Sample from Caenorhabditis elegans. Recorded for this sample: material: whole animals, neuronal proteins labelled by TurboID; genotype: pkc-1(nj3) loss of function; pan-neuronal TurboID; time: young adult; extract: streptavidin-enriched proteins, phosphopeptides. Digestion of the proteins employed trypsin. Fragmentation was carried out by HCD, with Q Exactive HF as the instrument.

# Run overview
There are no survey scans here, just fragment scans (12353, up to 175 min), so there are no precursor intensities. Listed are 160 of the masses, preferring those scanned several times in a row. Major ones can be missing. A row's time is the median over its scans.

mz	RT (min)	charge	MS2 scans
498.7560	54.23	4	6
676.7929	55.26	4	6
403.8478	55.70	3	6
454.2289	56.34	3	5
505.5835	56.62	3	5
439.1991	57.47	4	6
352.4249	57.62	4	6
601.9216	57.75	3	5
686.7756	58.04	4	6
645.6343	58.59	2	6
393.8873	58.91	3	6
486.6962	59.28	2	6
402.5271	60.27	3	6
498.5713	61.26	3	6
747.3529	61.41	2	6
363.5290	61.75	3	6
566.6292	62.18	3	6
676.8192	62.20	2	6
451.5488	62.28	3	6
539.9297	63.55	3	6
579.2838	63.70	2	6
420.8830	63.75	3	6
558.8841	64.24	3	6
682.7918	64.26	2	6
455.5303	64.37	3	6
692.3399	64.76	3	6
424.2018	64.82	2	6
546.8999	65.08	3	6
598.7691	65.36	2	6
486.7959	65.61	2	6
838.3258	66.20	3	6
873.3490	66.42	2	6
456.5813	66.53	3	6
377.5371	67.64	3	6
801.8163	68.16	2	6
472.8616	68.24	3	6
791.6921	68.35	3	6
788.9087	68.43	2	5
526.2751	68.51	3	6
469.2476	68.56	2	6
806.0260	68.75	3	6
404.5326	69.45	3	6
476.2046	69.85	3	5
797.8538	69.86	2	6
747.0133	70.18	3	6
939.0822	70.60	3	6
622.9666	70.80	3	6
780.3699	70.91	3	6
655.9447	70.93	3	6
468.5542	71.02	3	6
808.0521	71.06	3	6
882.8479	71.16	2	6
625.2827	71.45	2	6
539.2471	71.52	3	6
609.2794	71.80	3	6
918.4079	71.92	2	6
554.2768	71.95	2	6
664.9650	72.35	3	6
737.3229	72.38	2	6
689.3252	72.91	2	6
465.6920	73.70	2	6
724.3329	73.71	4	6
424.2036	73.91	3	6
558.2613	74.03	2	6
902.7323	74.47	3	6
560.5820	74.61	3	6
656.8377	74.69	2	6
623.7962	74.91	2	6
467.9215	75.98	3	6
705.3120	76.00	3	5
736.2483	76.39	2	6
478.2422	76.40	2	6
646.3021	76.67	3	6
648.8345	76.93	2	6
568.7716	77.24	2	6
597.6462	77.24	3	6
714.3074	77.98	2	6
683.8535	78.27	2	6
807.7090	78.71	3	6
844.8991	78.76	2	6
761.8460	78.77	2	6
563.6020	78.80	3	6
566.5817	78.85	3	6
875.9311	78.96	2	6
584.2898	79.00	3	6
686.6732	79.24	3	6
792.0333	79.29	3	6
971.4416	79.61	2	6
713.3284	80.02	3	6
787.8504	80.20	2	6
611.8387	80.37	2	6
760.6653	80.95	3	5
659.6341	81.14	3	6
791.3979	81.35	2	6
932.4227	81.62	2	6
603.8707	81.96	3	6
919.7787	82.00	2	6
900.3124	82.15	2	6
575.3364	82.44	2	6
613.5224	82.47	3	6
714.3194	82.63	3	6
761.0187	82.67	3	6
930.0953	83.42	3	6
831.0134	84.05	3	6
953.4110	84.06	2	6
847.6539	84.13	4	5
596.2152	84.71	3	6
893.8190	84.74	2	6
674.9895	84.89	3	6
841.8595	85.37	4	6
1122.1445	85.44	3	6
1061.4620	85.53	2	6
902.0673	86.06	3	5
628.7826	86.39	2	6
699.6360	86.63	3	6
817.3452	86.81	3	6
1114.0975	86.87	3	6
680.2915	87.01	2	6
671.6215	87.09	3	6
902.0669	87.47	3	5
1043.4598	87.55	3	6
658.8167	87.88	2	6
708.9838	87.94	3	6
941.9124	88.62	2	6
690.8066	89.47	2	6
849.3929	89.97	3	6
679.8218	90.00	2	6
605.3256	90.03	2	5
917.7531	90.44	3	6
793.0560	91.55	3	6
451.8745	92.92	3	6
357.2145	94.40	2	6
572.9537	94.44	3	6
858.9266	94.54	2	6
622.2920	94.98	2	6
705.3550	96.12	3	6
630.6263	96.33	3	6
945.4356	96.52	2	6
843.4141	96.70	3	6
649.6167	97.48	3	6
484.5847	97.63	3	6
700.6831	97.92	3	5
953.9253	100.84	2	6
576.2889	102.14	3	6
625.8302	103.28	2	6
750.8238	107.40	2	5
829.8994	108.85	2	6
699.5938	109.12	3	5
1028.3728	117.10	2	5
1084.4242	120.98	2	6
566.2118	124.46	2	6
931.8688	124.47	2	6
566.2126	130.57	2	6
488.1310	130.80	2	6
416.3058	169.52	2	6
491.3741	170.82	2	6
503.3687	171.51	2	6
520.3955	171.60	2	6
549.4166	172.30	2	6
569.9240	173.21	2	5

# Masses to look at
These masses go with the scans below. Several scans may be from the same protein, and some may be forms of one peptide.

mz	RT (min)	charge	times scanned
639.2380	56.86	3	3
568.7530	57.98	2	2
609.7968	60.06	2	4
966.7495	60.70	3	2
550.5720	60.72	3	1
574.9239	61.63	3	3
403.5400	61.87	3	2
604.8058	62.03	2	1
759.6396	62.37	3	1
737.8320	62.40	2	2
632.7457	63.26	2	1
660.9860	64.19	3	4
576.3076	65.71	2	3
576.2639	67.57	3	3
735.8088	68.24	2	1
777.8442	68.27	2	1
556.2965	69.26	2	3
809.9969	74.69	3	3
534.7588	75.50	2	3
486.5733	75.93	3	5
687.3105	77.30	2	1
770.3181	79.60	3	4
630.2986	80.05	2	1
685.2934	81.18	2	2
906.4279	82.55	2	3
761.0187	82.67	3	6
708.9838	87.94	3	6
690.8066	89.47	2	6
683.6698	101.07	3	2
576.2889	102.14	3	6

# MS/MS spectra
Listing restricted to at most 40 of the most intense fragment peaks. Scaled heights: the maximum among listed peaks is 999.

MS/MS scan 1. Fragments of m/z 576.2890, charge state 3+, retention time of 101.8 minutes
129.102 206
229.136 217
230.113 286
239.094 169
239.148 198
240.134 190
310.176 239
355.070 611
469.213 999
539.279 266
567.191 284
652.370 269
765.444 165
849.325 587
Peptide call: RDS(+79.97)QPANILLTQKY (prob. 0.90)
Source protein: AIP3 domain-containing protein (C14F11.4, B3WFT8)
Labelled peaks:
310.176  y2
539.279  y4
652.370  y5
765.444  y6
567.191  b4
849.325  b7
469.213  b4-H3PO4
230.113  internal-TQ

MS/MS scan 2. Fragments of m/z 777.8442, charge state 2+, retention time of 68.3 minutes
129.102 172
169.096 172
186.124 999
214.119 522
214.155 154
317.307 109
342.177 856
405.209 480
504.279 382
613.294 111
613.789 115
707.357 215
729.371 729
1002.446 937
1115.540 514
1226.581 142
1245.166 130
Peptide call: NVQIGS(+79.97)QEDVGNSK (prob. 0.90)
Source protein: ATP-dependent RNA helicase (mel-46, G5ED26)
Labelled peaks:
405.209  y4
504.279  y5
214.119  b2
342.177  b3
129.102  y1-H2O
1002.446  y10-H3PO4
1115.540  y11-H3PO4
186.124  a2

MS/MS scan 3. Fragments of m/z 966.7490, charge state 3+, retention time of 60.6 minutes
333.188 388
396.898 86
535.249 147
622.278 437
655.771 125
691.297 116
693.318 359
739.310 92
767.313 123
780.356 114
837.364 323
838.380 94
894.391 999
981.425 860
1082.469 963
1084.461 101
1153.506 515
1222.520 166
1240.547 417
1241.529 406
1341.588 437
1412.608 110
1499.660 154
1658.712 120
Peptide call: KGSS(+79.97)AGGAASGTTGASASATSATSGGSASSDASR (prob. 0.40); or KGS(+79.97)SAGGAASGTTGASASATSATSGGSASSDASR (prob. 0.35); or KGSSAGGAAS(+79.97)GTTGASASATSATSGGSASSDASR (prob. 0.05)
Positional isomers that this scan does not fully resolve.
Source protein: Twitchin (unc-22, Q23551), if the peptide is right
Labelled peaks for the first candidate:
333.188  y3
535.249  y5
622.278  y6
693.318  y7
780.356  y8
837.364  y9
894.391  y10
981.425  y11
1082.469  y12
1153.506  y13
1240.547  y14
1341.588  y15
1412.608  y16
1499.660  y17
767.313  b9
1241.529  b15
1658.712  b20
1222.520  y14-H2O
655.771  b16-H2O 2+
691.297  b17-H2O 2+
739.310  a9

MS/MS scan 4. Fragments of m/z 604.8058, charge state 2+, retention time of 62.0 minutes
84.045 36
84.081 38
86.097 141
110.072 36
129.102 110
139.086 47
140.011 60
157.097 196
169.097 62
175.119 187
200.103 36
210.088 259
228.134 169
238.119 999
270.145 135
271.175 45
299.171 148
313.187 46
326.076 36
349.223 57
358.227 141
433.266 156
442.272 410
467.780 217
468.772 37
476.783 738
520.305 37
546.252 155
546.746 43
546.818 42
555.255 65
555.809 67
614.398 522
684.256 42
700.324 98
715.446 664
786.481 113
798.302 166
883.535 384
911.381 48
Peptide call: ASS(+79.97)PATPTLKR (prob. 0.98)
Source protein: Serine/arginine repetitive matrix protein 2-like (CELE_F49C12.15, G5EEX7)
Labelled peaks:
175.119  y1
614.398  y5
715.446  y6
358.227  y6 2+
786.481  y7
883.535  y8
442.272  y8 2+
326.076  b3
349.223  y6-H2O 2+
433.266  y8-H2O 2+
476.783  y9-H3PO4 2+
169.097  internal-PA
270.145  internal-PAT
84.081  K-NH3 immonium
86.097  L/I immonium

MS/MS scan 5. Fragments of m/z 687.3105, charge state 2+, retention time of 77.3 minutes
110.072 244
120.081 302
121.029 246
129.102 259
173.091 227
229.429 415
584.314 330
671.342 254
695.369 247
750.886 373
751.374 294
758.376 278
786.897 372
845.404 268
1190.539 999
Peptide call: IS(+79.97)FTSSSPSPQR (prob. 0.60); or ISFT(+79.97)SSSPSPQR (prob. 0.30)
Positional isomers that this scan does not fully resolve.
Source protein: V-type proton ATPase 116 kDa subunit a 4 (vha-7, B2MZD0)
Labelled peaks for the first candidate:
584.314  y5
671.342  y6
758.376  y7
845.404  y8
120.081  F immonium

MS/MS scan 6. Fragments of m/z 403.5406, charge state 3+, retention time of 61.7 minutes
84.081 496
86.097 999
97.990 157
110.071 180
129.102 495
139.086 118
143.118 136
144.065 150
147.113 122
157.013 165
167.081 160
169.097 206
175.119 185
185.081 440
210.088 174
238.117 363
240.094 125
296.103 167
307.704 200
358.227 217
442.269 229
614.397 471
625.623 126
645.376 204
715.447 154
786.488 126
Same neutral mass as scan 4, in a different charge state and at about the same time. Recurring here: that scan's y1, y5, y6, y6 2+, y7 and y8 2+.
Peptide call: ASS(+79.97)PATPTLKR (prob. 0.60); or AS(+79.97)SPATPTLKR (prob. 0.40)
Positional isomers that this scan does not fully resolve.
Source protein: Serine/arginine repetitive matrix protein 2-like (CELE_F49C12.15, G5EEX7)
Labelled peaks for the first candidate:
175.119  y1
614.397  y5
307.704  y5 2+
715.447  y6
358.227  y6 2+
786.488  y7
442.269  y8 2+
84.081  K-NH3 immonium
86.097  L/I immonium

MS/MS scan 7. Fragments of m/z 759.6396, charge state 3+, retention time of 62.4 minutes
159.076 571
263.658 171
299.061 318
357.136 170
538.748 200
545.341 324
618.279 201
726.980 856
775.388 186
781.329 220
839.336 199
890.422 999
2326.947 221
Peptide call: SASEKDVS(+79.97)DSDDADDDERLK (prob. 0.60); or SASEKDVSDS(+79.97)DDADDDERLK (prob. 0.25)
Positional isomers that this scan does not fully resolve.
Source protein: Mitotic checkpoint serine/threonine-protein kinase bub-1 (bub-1, Q21776)
Labelled peaks for the first candidate:
545.341  y4
775.388  y6
890.422  y7
538.748  y9 2+
159.076  b2
618.279  b6
781.329  y14-H3PO4 2+
357.136  b4-H2O
726.980  prec-H3PO4 3+

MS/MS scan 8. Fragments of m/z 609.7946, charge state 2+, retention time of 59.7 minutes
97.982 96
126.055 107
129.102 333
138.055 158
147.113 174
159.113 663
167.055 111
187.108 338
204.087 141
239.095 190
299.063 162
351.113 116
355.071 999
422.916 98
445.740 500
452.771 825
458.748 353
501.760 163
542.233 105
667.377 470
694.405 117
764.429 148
Peptide call: SVTS(+79.97)PPPPTQK (prob. 0.65); or SVT(+79.97)SPPPPTQK (prob. 0.20)
Positional isomers that this scan does not fully resolve.
Source protein: Protein lilliputian (spat-2, A0A1I6CM95)
Labelled peaks for the first candidate:
147.113  y1
667.377  y6
764.429  y7
187.108  b2
129.102  y1-H2O
159.113  a2

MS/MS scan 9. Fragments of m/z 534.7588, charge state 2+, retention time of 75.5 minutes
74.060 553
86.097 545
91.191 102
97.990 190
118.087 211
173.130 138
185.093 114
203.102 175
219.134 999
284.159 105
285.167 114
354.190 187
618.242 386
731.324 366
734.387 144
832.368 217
Peptide call: RQS(+79.97)PSLTTV (prob. 0.98)
Source protein: Endoribonuclease dcr-1 (dcr-1, P34529)
Labelled peaks:
118.087  y1
219.134  y2
285.167  b2
354.190  b3-H3PO4
618.242  b5-H2O
731.324  b6-H2O
832.368  b7-H2O
185.093  internal-PS
203.102  internal-TT
74.060  T immonium
86.097  L/I immonium

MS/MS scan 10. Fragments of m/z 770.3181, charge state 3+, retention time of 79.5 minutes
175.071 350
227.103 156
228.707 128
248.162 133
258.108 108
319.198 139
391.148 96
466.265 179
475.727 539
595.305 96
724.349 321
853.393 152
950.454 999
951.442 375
Peptide call: SSTDLNKSS(+79.97)DDEPEEEFATK (prob. 0.45); or SSTDLNKS(+79.97)SDDEPEEEFATK (prob. 0.40)
Positional isomers that this scan does not fully resolve.
Source protein: Serine/arginine repetitive matrix protein 2-like (CELE_F49C12.15, G5EEX7)
Labelled peaks for the first candidate:
248.162  y2
319.198  y3
466.265  y4
595.305  y5
724.349  y6
853.393  y7
950.454  y8
475.727  y8 2+
175.071  b2
391.148  b4
258.108  b3-H2O
227.103  internal-EP

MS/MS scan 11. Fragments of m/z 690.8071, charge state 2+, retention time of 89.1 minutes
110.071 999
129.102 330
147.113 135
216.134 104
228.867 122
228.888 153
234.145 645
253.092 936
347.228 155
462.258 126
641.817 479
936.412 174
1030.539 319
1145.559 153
Peptide call: HDTGLS(+79.97)LDDISK (prob. 0.65); or HDT(+79.97)GLSLDDISK (prob. 0.35)
Positional isomers that this scan does not fully resolve.
Source protein: Pyruvate carboxylase 1 (pyc-1, O17732)
Labelled peaks for the first candidate:
147.113  y1
234.145  y2
347.228  y3
462.258  y4
253.092  b2
129.102  y1-H2O
216.134  y2-H2O
1030.539  y10-H3PO4
1145.559  y11-H3PO4
936.412  b9-H3PO4
641.817  prec-H3PO4 2+
110.071  H immonium

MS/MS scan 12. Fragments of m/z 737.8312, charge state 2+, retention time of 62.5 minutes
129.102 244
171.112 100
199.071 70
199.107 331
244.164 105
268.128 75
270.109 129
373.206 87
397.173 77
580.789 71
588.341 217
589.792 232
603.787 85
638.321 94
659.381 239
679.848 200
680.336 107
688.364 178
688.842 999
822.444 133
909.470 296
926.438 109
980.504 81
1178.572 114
Peptide call: TPS(+79.97)EASYASTRPK (prob. 0.99)
Source protein: AIP3 domain-containing protein (C14F11.4, B3WFT8)
Labelled peaks:
244.164  y2
588.341  y5
659.381  y6
822.444  y7
909.470  y8
980.504  y9
199.107  b2
129.102  y1-H2O
1178.572  y11-H3PO4
589.792  y11-H3PO4 2+
638.321  y12-H3PO4 2+
268.128  b3-H3PO4
397.173  b4-H3PO4
171.112  a2
688.842  prec-H3PO4 2+

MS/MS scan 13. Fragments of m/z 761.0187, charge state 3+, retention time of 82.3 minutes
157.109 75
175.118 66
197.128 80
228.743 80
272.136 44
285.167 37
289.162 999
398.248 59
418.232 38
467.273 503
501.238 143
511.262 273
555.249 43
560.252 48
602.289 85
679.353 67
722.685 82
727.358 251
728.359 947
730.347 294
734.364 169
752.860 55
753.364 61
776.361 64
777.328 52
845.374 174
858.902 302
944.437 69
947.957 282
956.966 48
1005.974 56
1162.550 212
Peptide call: RQIS(+79.97)PDRADAFVDQTPDNR (prob. 0.99)
Source protein: Splicing factor 3B subunit 1 domain-containing protein (sftb-1, G5EEQ8)
Labelled peaks:
175.118  y1
289.162  y2
501.238  y4
602.289  y5
730.347  y6
845.374  y7
944.437  y8
1162.550  y10
752.860  y13 2+
858.902  y15 2+
285.167  b2
398.248  b3
777.328  b6
560.252  b9 2+
776.361  b13 2+
157.109  y1-H2O
272.136  y2-NH3
467.273  b4-H3PO4
679.353  b6-H3PO4
418.232  b7-H3PO4 2+
511.262  b9-H3PO4 2+
727.358  b13-H3PO4 2+
947.957  b17-H3PO4 2+
728.359  prec-H3PO4 3+
555.249  internal-PDRAD
753.364  y13 2+ 13C

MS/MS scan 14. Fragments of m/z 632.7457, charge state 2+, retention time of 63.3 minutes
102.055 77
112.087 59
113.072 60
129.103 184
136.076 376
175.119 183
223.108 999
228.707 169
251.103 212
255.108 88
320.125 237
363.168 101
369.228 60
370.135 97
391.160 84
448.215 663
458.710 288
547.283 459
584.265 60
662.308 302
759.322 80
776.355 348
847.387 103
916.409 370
Peptide call: SYS(+79.97)ANDVGSER (prob. 0.99)
Source protein: Uncharacterized protein T19C3.4 (T19C3.4, Q10010)
Labelled peaks:
175.119  y1
448.215  y4
547.283  y5
662.308  y6
776.355  y7
847.387  y8
251.103  b2
759.322  y7-NH3
916.409  y9-H3PO4
458.710  y9-H3PO4 2+
320.125  b3-H3PO4
391.160  b4-H3PO4
223.108  a2
102.055  E immonium
112.087  R-NH3 immonium
136.076  Y immonium

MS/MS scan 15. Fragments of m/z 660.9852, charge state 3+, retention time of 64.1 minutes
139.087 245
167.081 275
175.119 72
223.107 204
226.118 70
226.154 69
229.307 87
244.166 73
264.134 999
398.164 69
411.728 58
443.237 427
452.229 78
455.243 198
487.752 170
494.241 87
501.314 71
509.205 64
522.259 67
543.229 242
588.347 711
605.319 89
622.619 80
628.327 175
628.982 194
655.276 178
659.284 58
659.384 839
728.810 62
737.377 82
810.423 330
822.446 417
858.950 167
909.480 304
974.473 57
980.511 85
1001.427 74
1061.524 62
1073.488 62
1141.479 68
Against scan 12, this peptide measures about 506.29 Da heavier. Recurring here: that scan's y2, y5, y6, y7, y8 and y9.
Peptide call: S(+79.97)PPPKTPSEASYASTRPK (prob. 0.99)
Source protein: AIP3 domain-containing protein (C14F11.4, B3WFT8)
Labelled peaks:
244.166  y2
501.314  y4
588.347  y5
659.384  y6
822.446  y7
411.728  y7 2+
909.480  y8
455.243  y8 2+
980.511  y9
810.423  y15 2+
858.950  y16 2+
605.319  y17 3+
1001.427  b9
226.154  y2-H2O
167.081  b2-H3PO4
264.134  b3-H3PO4
452.229  b9-H3PO4 2+
487.752  b10-H3PO4 2+
1061.524  b11-H3PO4
628.327  prec-H3PO4 3+

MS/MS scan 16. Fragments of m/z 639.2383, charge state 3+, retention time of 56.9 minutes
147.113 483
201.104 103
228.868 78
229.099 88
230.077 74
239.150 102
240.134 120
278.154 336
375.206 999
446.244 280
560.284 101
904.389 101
Peptide call: QKADGDDS(+79.97)DDDNNAPMK (prob. 0.90)
Source protein: 26S rRNA (cytosine-C(5))-methyltransferase nsun-1 (nsun-1, Q9TYV5)
Labelled peaks:
147.113  y1
278.154  y2
375.206  y3
446.244  y4
560.284  y5
904.389  y8
239.150  b2-H2O
240.134  b2-NH3
201.104  internal-PM-CO
229.099  internal-PM
230.077  internal-DN

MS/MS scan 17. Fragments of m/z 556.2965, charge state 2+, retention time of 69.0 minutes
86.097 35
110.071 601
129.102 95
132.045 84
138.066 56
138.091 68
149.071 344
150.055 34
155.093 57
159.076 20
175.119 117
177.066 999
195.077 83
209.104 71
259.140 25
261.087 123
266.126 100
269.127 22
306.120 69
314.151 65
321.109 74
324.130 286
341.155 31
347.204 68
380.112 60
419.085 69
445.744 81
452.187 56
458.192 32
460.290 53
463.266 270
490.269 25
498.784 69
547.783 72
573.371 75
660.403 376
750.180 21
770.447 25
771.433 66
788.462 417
Peptide call: DAHQSLLATR (prob. 0.99)
Source protein: Pyruvate carboxylase 1 (pyc-1, O17732)
Labelled peaks:
175.119  y1
347.204  y3
460.290  y4
573.371  y5
660.403  y6
788.462  y7
463.266  y8 2+
498.784  y9 2+
324.130  b3
452.187  b4
259.140  y2-NH3
770.447  y7-H2O
771.433  y7-NH3
490.269  y9-NH3 2+
306.120  b3-H2O
159.076  a2
547.783  prec-NH3 2+
209.104  internal-AH
266.126  internal-HQ
86.097  L/I immonium
110.071  H immonium

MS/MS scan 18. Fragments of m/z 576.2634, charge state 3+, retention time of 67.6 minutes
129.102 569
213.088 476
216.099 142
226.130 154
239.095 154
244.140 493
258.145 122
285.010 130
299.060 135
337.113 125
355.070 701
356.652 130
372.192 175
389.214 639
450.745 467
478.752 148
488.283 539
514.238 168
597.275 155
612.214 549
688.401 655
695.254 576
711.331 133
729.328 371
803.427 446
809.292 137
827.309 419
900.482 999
Peptide call: RSS(+79.97)SNTNPDSLVNQK (prob. 0.40); or RS(+79.97)SSNTNPDSLVNQK (prob. 0.40); or RSSS(+79.97)NTNPDSLVNQK (prob. 0.15)
Positional isomers that this scan does not fully resolve.
Source protein: Ras-associating domain-containing protein (lin-33, Q9TYQ5)
Labelled peaks for the first candidate:
389.214  y3
488.283  y4
688.401  y6
803.427  y7
900.482  y8
450.745  y8 2+
244.140  b2
612.214  b5
827.309  b7
129.102  y1-H2O
258.145  y2-NH3
372.192  y3-NH3
226.130  b2-H2O
514.238  b5-H3PO4
695.254  b6-H2O
729.328  b7-H3PO4
809.292  b7-H2O
213.088  internal-PD
216.099  internal-NT

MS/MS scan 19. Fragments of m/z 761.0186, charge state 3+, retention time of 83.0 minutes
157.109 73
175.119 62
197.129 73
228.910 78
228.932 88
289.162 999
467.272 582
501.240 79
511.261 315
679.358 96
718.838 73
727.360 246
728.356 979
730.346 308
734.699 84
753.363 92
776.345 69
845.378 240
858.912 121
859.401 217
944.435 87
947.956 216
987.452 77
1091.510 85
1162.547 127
Same precursor as scan 13. The peaks in common include scan 13's b13 2+, y1, y2, y4, y6, y7, y8 and y10.
Peptide call: RQIS(+79.97)PDRADAFVDQTPDNR (prob. 0.99)
Source protein: Splicing factor 3B subunit 1 domain-containing protein (sftb-1, G5EEQ8)
Labelled peaks:
175.119  y1
289.162  y2
501.240  y4
730.346  y6
845.378  y7
944.435  y8
1091.510  y9
1162.547  y10
718.838  b12 2+
776.345  b13 2+
157.109  y1-H2O
467.272  b4-H3PO4
679.358  b6-H3PO4
511.261  b9-H3PO4 2+
727.360  b13-H3PO4 2+
947.956  b17-H3PO4 2+
728.356  prec-H3PO4 3+

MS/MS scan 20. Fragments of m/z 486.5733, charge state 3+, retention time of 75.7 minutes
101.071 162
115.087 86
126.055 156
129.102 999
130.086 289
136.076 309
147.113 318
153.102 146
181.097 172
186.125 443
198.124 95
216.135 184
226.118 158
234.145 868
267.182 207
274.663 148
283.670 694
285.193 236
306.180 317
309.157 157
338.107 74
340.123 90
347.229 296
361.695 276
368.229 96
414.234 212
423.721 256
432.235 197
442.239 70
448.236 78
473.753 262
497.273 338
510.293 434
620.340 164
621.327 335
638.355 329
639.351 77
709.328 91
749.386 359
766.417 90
Peptide call: GKVET(+79.97)PQQYLSK (prob. 0.99)
Source protein: Major facilitator superfamily (MFS) profile domain-containing protein (mct-3, Q93896)
Labelled peaks:
147.113  y1
234.145  y2
347.229  y3
510.293  y4
638.355  y5
766.417  y6
432.235  y7 2+
186.125  b2
285.193  b3
414.234  b4
129.102  y1-H2O
130.086  y1-NH3
216.135  y2-H2O
620.340  y5-H2O
621.327  y5-NH3
749.386  y6-NH3
423.721  y7-NH3 2+
473.753  y8-H3PO4 2+
267.182  b3-H2O
497.273  b5-H3PO4
361.695  b7-H3PO4 2+
198.124  internal-PQ-CO
226.118  internal-PQ
101.071  Q immonium
136.076  Y immonium

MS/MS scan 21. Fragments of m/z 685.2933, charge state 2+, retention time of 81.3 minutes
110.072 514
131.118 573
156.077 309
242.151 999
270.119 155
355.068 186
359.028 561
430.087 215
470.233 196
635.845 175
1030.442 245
Peptide call: IQFNS(+79.97)TESLNH (prob. 0.65); or IQFNST(+79.97)ESLNH (prob. 0.20)
Positional isomers that this scan does not fully resolve.
Source protein: Innexin (inx-1, Q8IG52)
Labelled peaks for the first candidate:
156.077  y1
270.119  y2
470.233  y4
242.151  b2
1030.442  y9-H3PO4
110.072  H immonium

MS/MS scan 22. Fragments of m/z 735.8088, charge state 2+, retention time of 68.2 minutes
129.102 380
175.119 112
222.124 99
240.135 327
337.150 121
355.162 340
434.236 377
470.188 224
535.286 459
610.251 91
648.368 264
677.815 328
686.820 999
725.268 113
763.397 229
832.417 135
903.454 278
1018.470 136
Peptide call: (-17.03)-QKDDAS(+79.97)DITGTTR (prob. 0.99)
Source protein: Bridge-like lipid transfer protein family member 1 C-terminal domain-containing protein (lpd-3, A0A0K3AUC6)
Labelled peaks:
175.119  y1
434.236  y4
535.286  y5
648.368  y6
763.397  y7
240.135  b2
355.162  b3
470.188  b4
832.417  y8-H3PO4
903.454  y9-H3PO4
222.124  b2-H2O
337.150  b3-H2O
610.251  b6-H3PO4
686.820  prec-H3PO4 2+

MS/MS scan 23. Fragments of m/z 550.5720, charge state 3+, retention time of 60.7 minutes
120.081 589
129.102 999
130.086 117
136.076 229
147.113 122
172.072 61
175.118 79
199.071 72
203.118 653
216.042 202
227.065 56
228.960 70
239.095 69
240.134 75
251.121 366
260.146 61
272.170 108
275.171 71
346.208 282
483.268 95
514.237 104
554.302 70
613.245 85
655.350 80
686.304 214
Peptide call: FMKEDTY(+79.97)TAHAGAK (prob. 0.50); or FMKEDT(+79.97)YTAHAGAK (prob. 0.45)
Positional isomers that this scan does not fully resolve.
Source protein: Tyrosine-protein kinase abl-1 (abl-1, P03949)
Labelled peaks for the first candidate:
147.113  y1
275.171  y3
346.208  y4
483.268  y5
554.302  y6
655.350  y7
686.304  y12 2+
129.102  y1-H2O
130.086  y1-NH3
613.245  y11-H2O 2+
251.121  a2
120.081  F immonium
136.076  Y immonium
216.042  Y(ph) immonium

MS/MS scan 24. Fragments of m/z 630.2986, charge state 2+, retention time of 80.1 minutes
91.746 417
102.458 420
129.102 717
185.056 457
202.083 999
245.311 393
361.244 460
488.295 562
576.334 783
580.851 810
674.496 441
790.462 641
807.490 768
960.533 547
Peptide call: SNS(+79.97)TTISQLTK (prob. 0.65); or SNST(+79.97)TISQLTK (prob. 0.20)
Positional isomers that this scan does not fully resolve.
Source protein: Histone deacetylase 4 (hda-4, O17323)
Labelled peaks for the first candidate:
361.244  y3
576.334  y5
790.462  y7
202.083  b2
129.102  y1-H2O
960.533  y9-H3PO4
185.056  b2-NH3

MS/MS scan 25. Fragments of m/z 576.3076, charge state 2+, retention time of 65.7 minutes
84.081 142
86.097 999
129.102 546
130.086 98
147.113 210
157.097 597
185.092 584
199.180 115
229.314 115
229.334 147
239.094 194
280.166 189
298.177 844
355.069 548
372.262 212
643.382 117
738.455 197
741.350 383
Peptide call: SPLITTS(+79.97)PKK (prob. 0.75); or SPLIT(+79.97)TSPKK (prob. 0.15); or SPLITT(+79.97)SPKK (prob. 0.10)
Positional isomers that this scan does not fully resolve.
Source protein: Ion_trans_2 domain-containing protein (C17H12.10, O45081)
Labelled peaks for the first candidate:
147.113  y1
372.262  y3
741.350  y6
185.092  b2
298.177  b3
129.102  y1-H2O
130.086  y1-NH3
643.382  y6-H3PO4
280.166  b3-H2O
157.097  a2
84.081  K-NH3 immonium
86.097  L/I immonium

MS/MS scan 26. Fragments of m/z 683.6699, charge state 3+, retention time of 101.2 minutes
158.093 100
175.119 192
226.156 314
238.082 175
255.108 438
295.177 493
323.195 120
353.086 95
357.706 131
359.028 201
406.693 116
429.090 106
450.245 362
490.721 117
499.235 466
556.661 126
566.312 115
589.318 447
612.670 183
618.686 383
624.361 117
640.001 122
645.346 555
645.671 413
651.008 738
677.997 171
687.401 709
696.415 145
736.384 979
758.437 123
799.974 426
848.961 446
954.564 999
Peptide call: NAS(+79.97)PKPPRS(+79.97)PVLEVLER (prob. 0.90)
Source protein: AIP3 domain-containing protein (C14F11.4, B3WFT8)
Labelled peaks:
175.119  y1
758.437  y6
954.564  y8
736.384  y12 2+
848.961  y14 2+
566.312  y14 3+
353.086  b3
687.401  y12-H3PO4 2+
799.974  y14-H3PO4 2+
255.108  b3-H3PO4
499.235  b9-H3PO4 2+
158.093  a2
651.008  prec-H3PO4 3+
677.997  prec-NH3 3+
226.156  internal-PK

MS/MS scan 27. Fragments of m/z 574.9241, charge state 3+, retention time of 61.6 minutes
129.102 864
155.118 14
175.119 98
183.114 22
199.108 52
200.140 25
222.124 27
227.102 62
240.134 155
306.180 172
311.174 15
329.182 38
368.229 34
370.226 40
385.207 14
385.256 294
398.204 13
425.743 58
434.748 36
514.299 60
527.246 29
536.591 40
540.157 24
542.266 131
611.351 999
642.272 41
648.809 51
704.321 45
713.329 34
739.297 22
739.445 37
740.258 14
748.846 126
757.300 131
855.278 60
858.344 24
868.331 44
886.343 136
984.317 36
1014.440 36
Peptide call: KAES(+79.97)EDDEKPEPLR (prob. 0.99)
Source protein: Bromodomain-containing protein bet-1 (bet-1, Q95Y80)
Labelled peaks:
175.119  y1
385.256  y3
514.299  y4
611.351  y5
306.180  y5 2+
739.445  y6
370.226  y6 2+
434.748  y7 2+
200.140  b2
329.182  b3
855.278  b7
984.317  b8
368.229  y3-NH3
425.743  y7-H2O 2+
648.809  y11-H3PO4 2+
713.329  y12-H3PO4 2+
748.846  y13-H3PO4 2+
183.114  b2-NH3
311.174  b3-H2O
398.204  b4-H3PO4
527.246  b5-H3PO4
642.272  b6-H3PO4
757.300  b7-H3PO4
886.343  b8-H3PO4
1014.440  b9-H3PO4
542.266  prec-H3PO4 3+
199.108  internal-PE-CO
227.102  internal-PE

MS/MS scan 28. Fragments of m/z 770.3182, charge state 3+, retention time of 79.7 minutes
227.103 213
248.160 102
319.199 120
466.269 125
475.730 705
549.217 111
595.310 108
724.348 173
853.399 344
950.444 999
Peptide call: S(+79.97)STDLNKSSDDEPEEEFATK (prob. 0.20); or SSTDLNKSS(+79.97)DDEPEEEFATK (prob. 0.20); or SSTDLNKS(+79.97)SDDEPEEEFATK (prob. 0.20); or SS(+79.97)TDLNKSSDDEPEEEFATK (prob. 0.20)
Positional isomers that this scan does not fully resolve.
Source protein: Serine/arginine repetitive matrix protein 2-like (CELE_F49C12.15, G5EEX7), if the peptide is right
Labelled peaks for the first candidate:
248.160  y2
319.199  y3
466.269  y4
595.310  y5
724.348  y6
853.399  y7
950.444  y8
475.730  y8 2+
549.217  b10-H2O 2+
227.103  internal-EP

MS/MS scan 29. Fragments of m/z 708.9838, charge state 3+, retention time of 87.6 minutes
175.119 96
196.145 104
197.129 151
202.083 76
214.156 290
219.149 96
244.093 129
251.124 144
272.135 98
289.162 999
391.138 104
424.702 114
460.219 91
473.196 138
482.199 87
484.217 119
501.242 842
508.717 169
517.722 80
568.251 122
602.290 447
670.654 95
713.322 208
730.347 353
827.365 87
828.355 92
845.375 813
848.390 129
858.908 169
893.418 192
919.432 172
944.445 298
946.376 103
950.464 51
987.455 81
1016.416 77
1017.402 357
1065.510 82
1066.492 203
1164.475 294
Relative to scan 19, this peptide measures about 156.10 Da lighter. Shared peaks include that scan's y1, y2, y4, y6, y7 and y8.
Peptide call: QIS(+79.97)PDRADAFVDQTPDNR (prob. 0.99)
Source protein: Splicing factor 3B subunit 1 domain-containing protein (sftb-1, G5EEQ8)
Labelled peaks:
175.119  y1
289.162  y2
501.242  y4
251.124  y4 2+
602.290  y5
730.347  y6
845.375  y7
944.445  y8
858.908  y15 2+
482.199  b8 2+
517.722  b9 2+
272.135  y2-NH3
484.217  y4-NH3
713.322  y6-NH3
827.365  y7-H2O
828.355  y7-NH3
893.418  y16-H3PO4 2+
391.138  b3-H2O
946.376  b8-NH3
473.196  b8-H2O 2+
1016.416  b9-H2O
1017.402  b9-NH3
508.717  b9-H2O 2+
1164.475  b10-NH3
214.156  a2
244.093  internal-DQ

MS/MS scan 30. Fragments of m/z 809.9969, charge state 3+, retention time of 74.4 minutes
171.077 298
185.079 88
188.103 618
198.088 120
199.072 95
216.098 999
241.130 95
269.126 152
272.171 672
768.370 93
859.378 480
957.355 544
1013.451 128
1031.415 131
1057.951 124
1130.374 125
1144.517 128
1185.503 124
Peptide call: NTANGSTSSDHLLGDPSSSC(+57.02)S(+79.97)PR with an M+1 precursor (prob. 0.45)
Source protein: K Homology domain-containing protein (pes-4, Q95Y67), if the peptide is right
Labelled peaks:
272.171  y2
957.355  y8
216.098  b2
1185.503  b12
859.378  y8-H3PO4
1031.415  y10-H3PO4
1144.517  y11-H3PO4
198.088  b2-H2O
199.072  b2-NH3
269.126  b3-H2O
188.103  a2

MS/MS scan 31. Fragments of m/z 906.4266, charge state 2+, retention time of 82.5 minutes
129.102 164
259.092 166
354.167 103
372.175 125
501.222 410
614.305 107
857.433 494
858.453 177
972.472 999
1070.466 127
Peptide call: EIEELKPEIAS(+79.97)SGSSR (prob. 0.25); or EIEELKPEIASS(+79.97)GSSR (prob. 0.25); or EIEELKPEIASSGS(+79.97)SR (prob. 0.20); or EIEELKPEIASSGSS(+79.97)R (prob. 0.20)
Positional isomers that this scan does not fully resolve.
Source protein: Small ribosomal subunit protein RACK1 (rack-1, Q21215)
Labelled peaks for the first candidate:
1070.466  y10
372.175  b3
501.222  b4
614.305  b5
972.472  y10-H3PO4
354.167  b3-H2O
857.433  prec-H3PO4 2+
259.092  internal-EE

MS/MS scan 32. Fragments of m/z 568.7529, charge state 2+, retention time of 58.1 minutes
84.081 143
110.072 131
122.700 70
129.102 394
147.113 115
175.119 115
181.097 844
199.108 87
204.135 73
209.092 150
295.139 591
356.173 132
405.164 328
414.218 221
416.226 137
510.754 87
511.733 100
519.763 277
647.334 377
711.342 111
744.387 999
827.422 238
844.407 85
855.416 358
Peptide call: GGPT(+79.97)PPGTTSGK (prob. 0.98)
Source protein: K Homology domain-containing protein (pes-4, Q95Y67)
Labelled peaks:
147.113  y1
204.135  y2
647.334  y7
744.387  y8
511.733  y10 2+
129.102  y1-H2O
827.422  y9-H3PO4
414.218  y9-H3PO4 2+
295.139  b4-H3PO4
519.763  prec-H3PO4 2+
84.081  K-NH3 immonium

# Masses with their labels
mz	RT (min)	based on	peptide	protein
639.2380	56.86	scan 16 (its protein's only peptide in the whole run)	QKADGDDS(+79.97)DDDNNAPMK	nsun-1 (rests on one peptide)
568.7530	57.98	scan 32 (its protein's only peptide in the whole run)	GGPT(+79.97)PPGTTSGK	pes-4 (rests on one peptide)
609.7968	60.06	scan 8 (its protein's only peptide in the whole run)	SVTS(+79.97)PPPPTQK (site uncertain)	spat-2 (rests on one peptide)
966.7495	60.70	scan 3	KGSS(+79.97)AGGAASGTTGASASATSATSGGSASSDASR (only a guess)	unc-22, if the peptide is right
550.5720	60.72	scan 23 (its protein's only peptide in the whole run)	FMKEDTY(+79.97)TAHAGAK (site uncertain)	abl-1 (rests on one peptide)
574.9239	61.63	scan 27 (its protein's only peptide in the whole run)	KAES(+79.97)EDDEKPEPLR	bet-1 (rests on one peptide)
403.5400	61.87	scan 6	ASS(+79.97)PATPTLKR (site uncertain)	Serine/arginine repetitive matrix protein 2-like (G5EEX7)
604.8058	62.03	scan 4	ASS(+79.97)PATPTLKR	Serine/arginine repetitive matrix protein 2-like (G5EEX7)
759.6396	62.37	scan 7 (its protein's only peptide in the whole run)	SASEKDVS(+79.97)DSDDADDDERLK (site uncertain)	bub-1 (rests on one peptide)
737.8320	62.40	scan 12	TPS(+79.97)EASYASTRPK	C14F11.4
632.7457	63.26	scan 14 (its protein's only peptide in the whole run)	SYS(+79.97)ANDVGSER	T19C3.4 (rests on one peptide)
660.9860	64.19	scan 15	S(+79.97)PPPKTPSEASYASTRPK	C14F11.4
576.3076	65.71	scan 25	SPLITTS(+79.97)PKK (site uncertain)	C17H12.10
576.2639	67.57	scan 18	RSS(+79.97)SNTNPDSLVNQK (site uncertain)	lin-33
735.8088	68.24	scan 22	(-17.03)-QKDDAS(+79.97)DITGTTR	lpd-3
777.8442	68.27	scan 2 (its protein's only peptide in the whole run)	NVQIGS(+79.97)QEDVGNSK	mel-46 (rests on one peptide)
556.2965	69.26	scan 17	DAHQSLLATR	pyc-1
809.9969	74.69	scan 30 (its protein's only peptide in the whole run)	NTANGSTSSDHLLGDPSSSC(+57.02)S(+79.97)PR with an M+1 precursor (only a guess)	pes-4, if the peptide is right (rests on one peptide)
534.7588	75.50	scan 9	RQS(+79.97)PSLTTV	dcr-1
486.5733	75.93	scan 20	GKVET(+79.97)PQQYLSK	mct-3
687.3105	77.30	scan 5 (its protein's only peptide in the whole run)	IS(+79.97)FTSSSPSPQR (site uncertain)	vha-7 (rests on one peptide)
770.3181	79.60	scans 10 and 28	SSTDLNKSS(+79.97)DDEPEEEFATK (site uncertain)	Serine/arginine repetitive matrix protein 2-like (G5EEX7)
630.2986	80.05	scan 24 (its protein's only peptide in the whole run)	SNS(+79.97)TTISQLTK (site uncertain)	hda-4 (rests on one peptide)
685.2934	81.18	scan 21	IQFNS(+79.97)TESLNH (site uncertain)	inx-1
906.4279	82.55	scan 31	EIEELKPEIAS(+79.97)SGSSR (site uncertain)	rack-1
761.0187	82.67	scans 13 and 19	RQIS(+79.97)PDRADAFVDQTPDNR	sftb-1
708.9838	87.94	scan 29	QIS(+79.97)PDRADAFVDQTPDNR	sftb-1
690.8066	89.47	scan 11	HDTGLS(+79.97)LDDISK (site uncertain)	pyc-1
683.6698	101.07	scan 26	NAS(+79.97)PKPPRS(+79.97)PVLEVLER	C14F11.4
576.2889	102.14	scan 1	RDS(+79.97)QPANILLTQKY	C14F11.4

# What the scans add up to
- Scans 1, 12, 15 and 26: 4 peptides of AIP3 domain-containing protein (C14F11.4, B3WFT8). These scans cover residues 266-283, 316-332 and 371-384 of its 384 residues.
- Scans 4, 6 and 10: 2 peptides of Serine/arginine repetitive matrix protein 2-like (CELE_F49C12.15, G5EEX7). These scans cover residues 251-270 and 731-741 of its 869 residues. Scan 28 may belong here too.
- Scans 11 and 17: 2 peptides of Pyruvate carboxylase 1 (pyc-1, O17732). These scans cover residues 568-577 and 818-829 of its 1175 residues.
- Scans 13, 19 and 29: 2 peptides of Splicing factor 3B subunit 1 domain-containing protein (sftb-1, G5EEQ8). These scans cover residues 131-149 of its 1322 residues.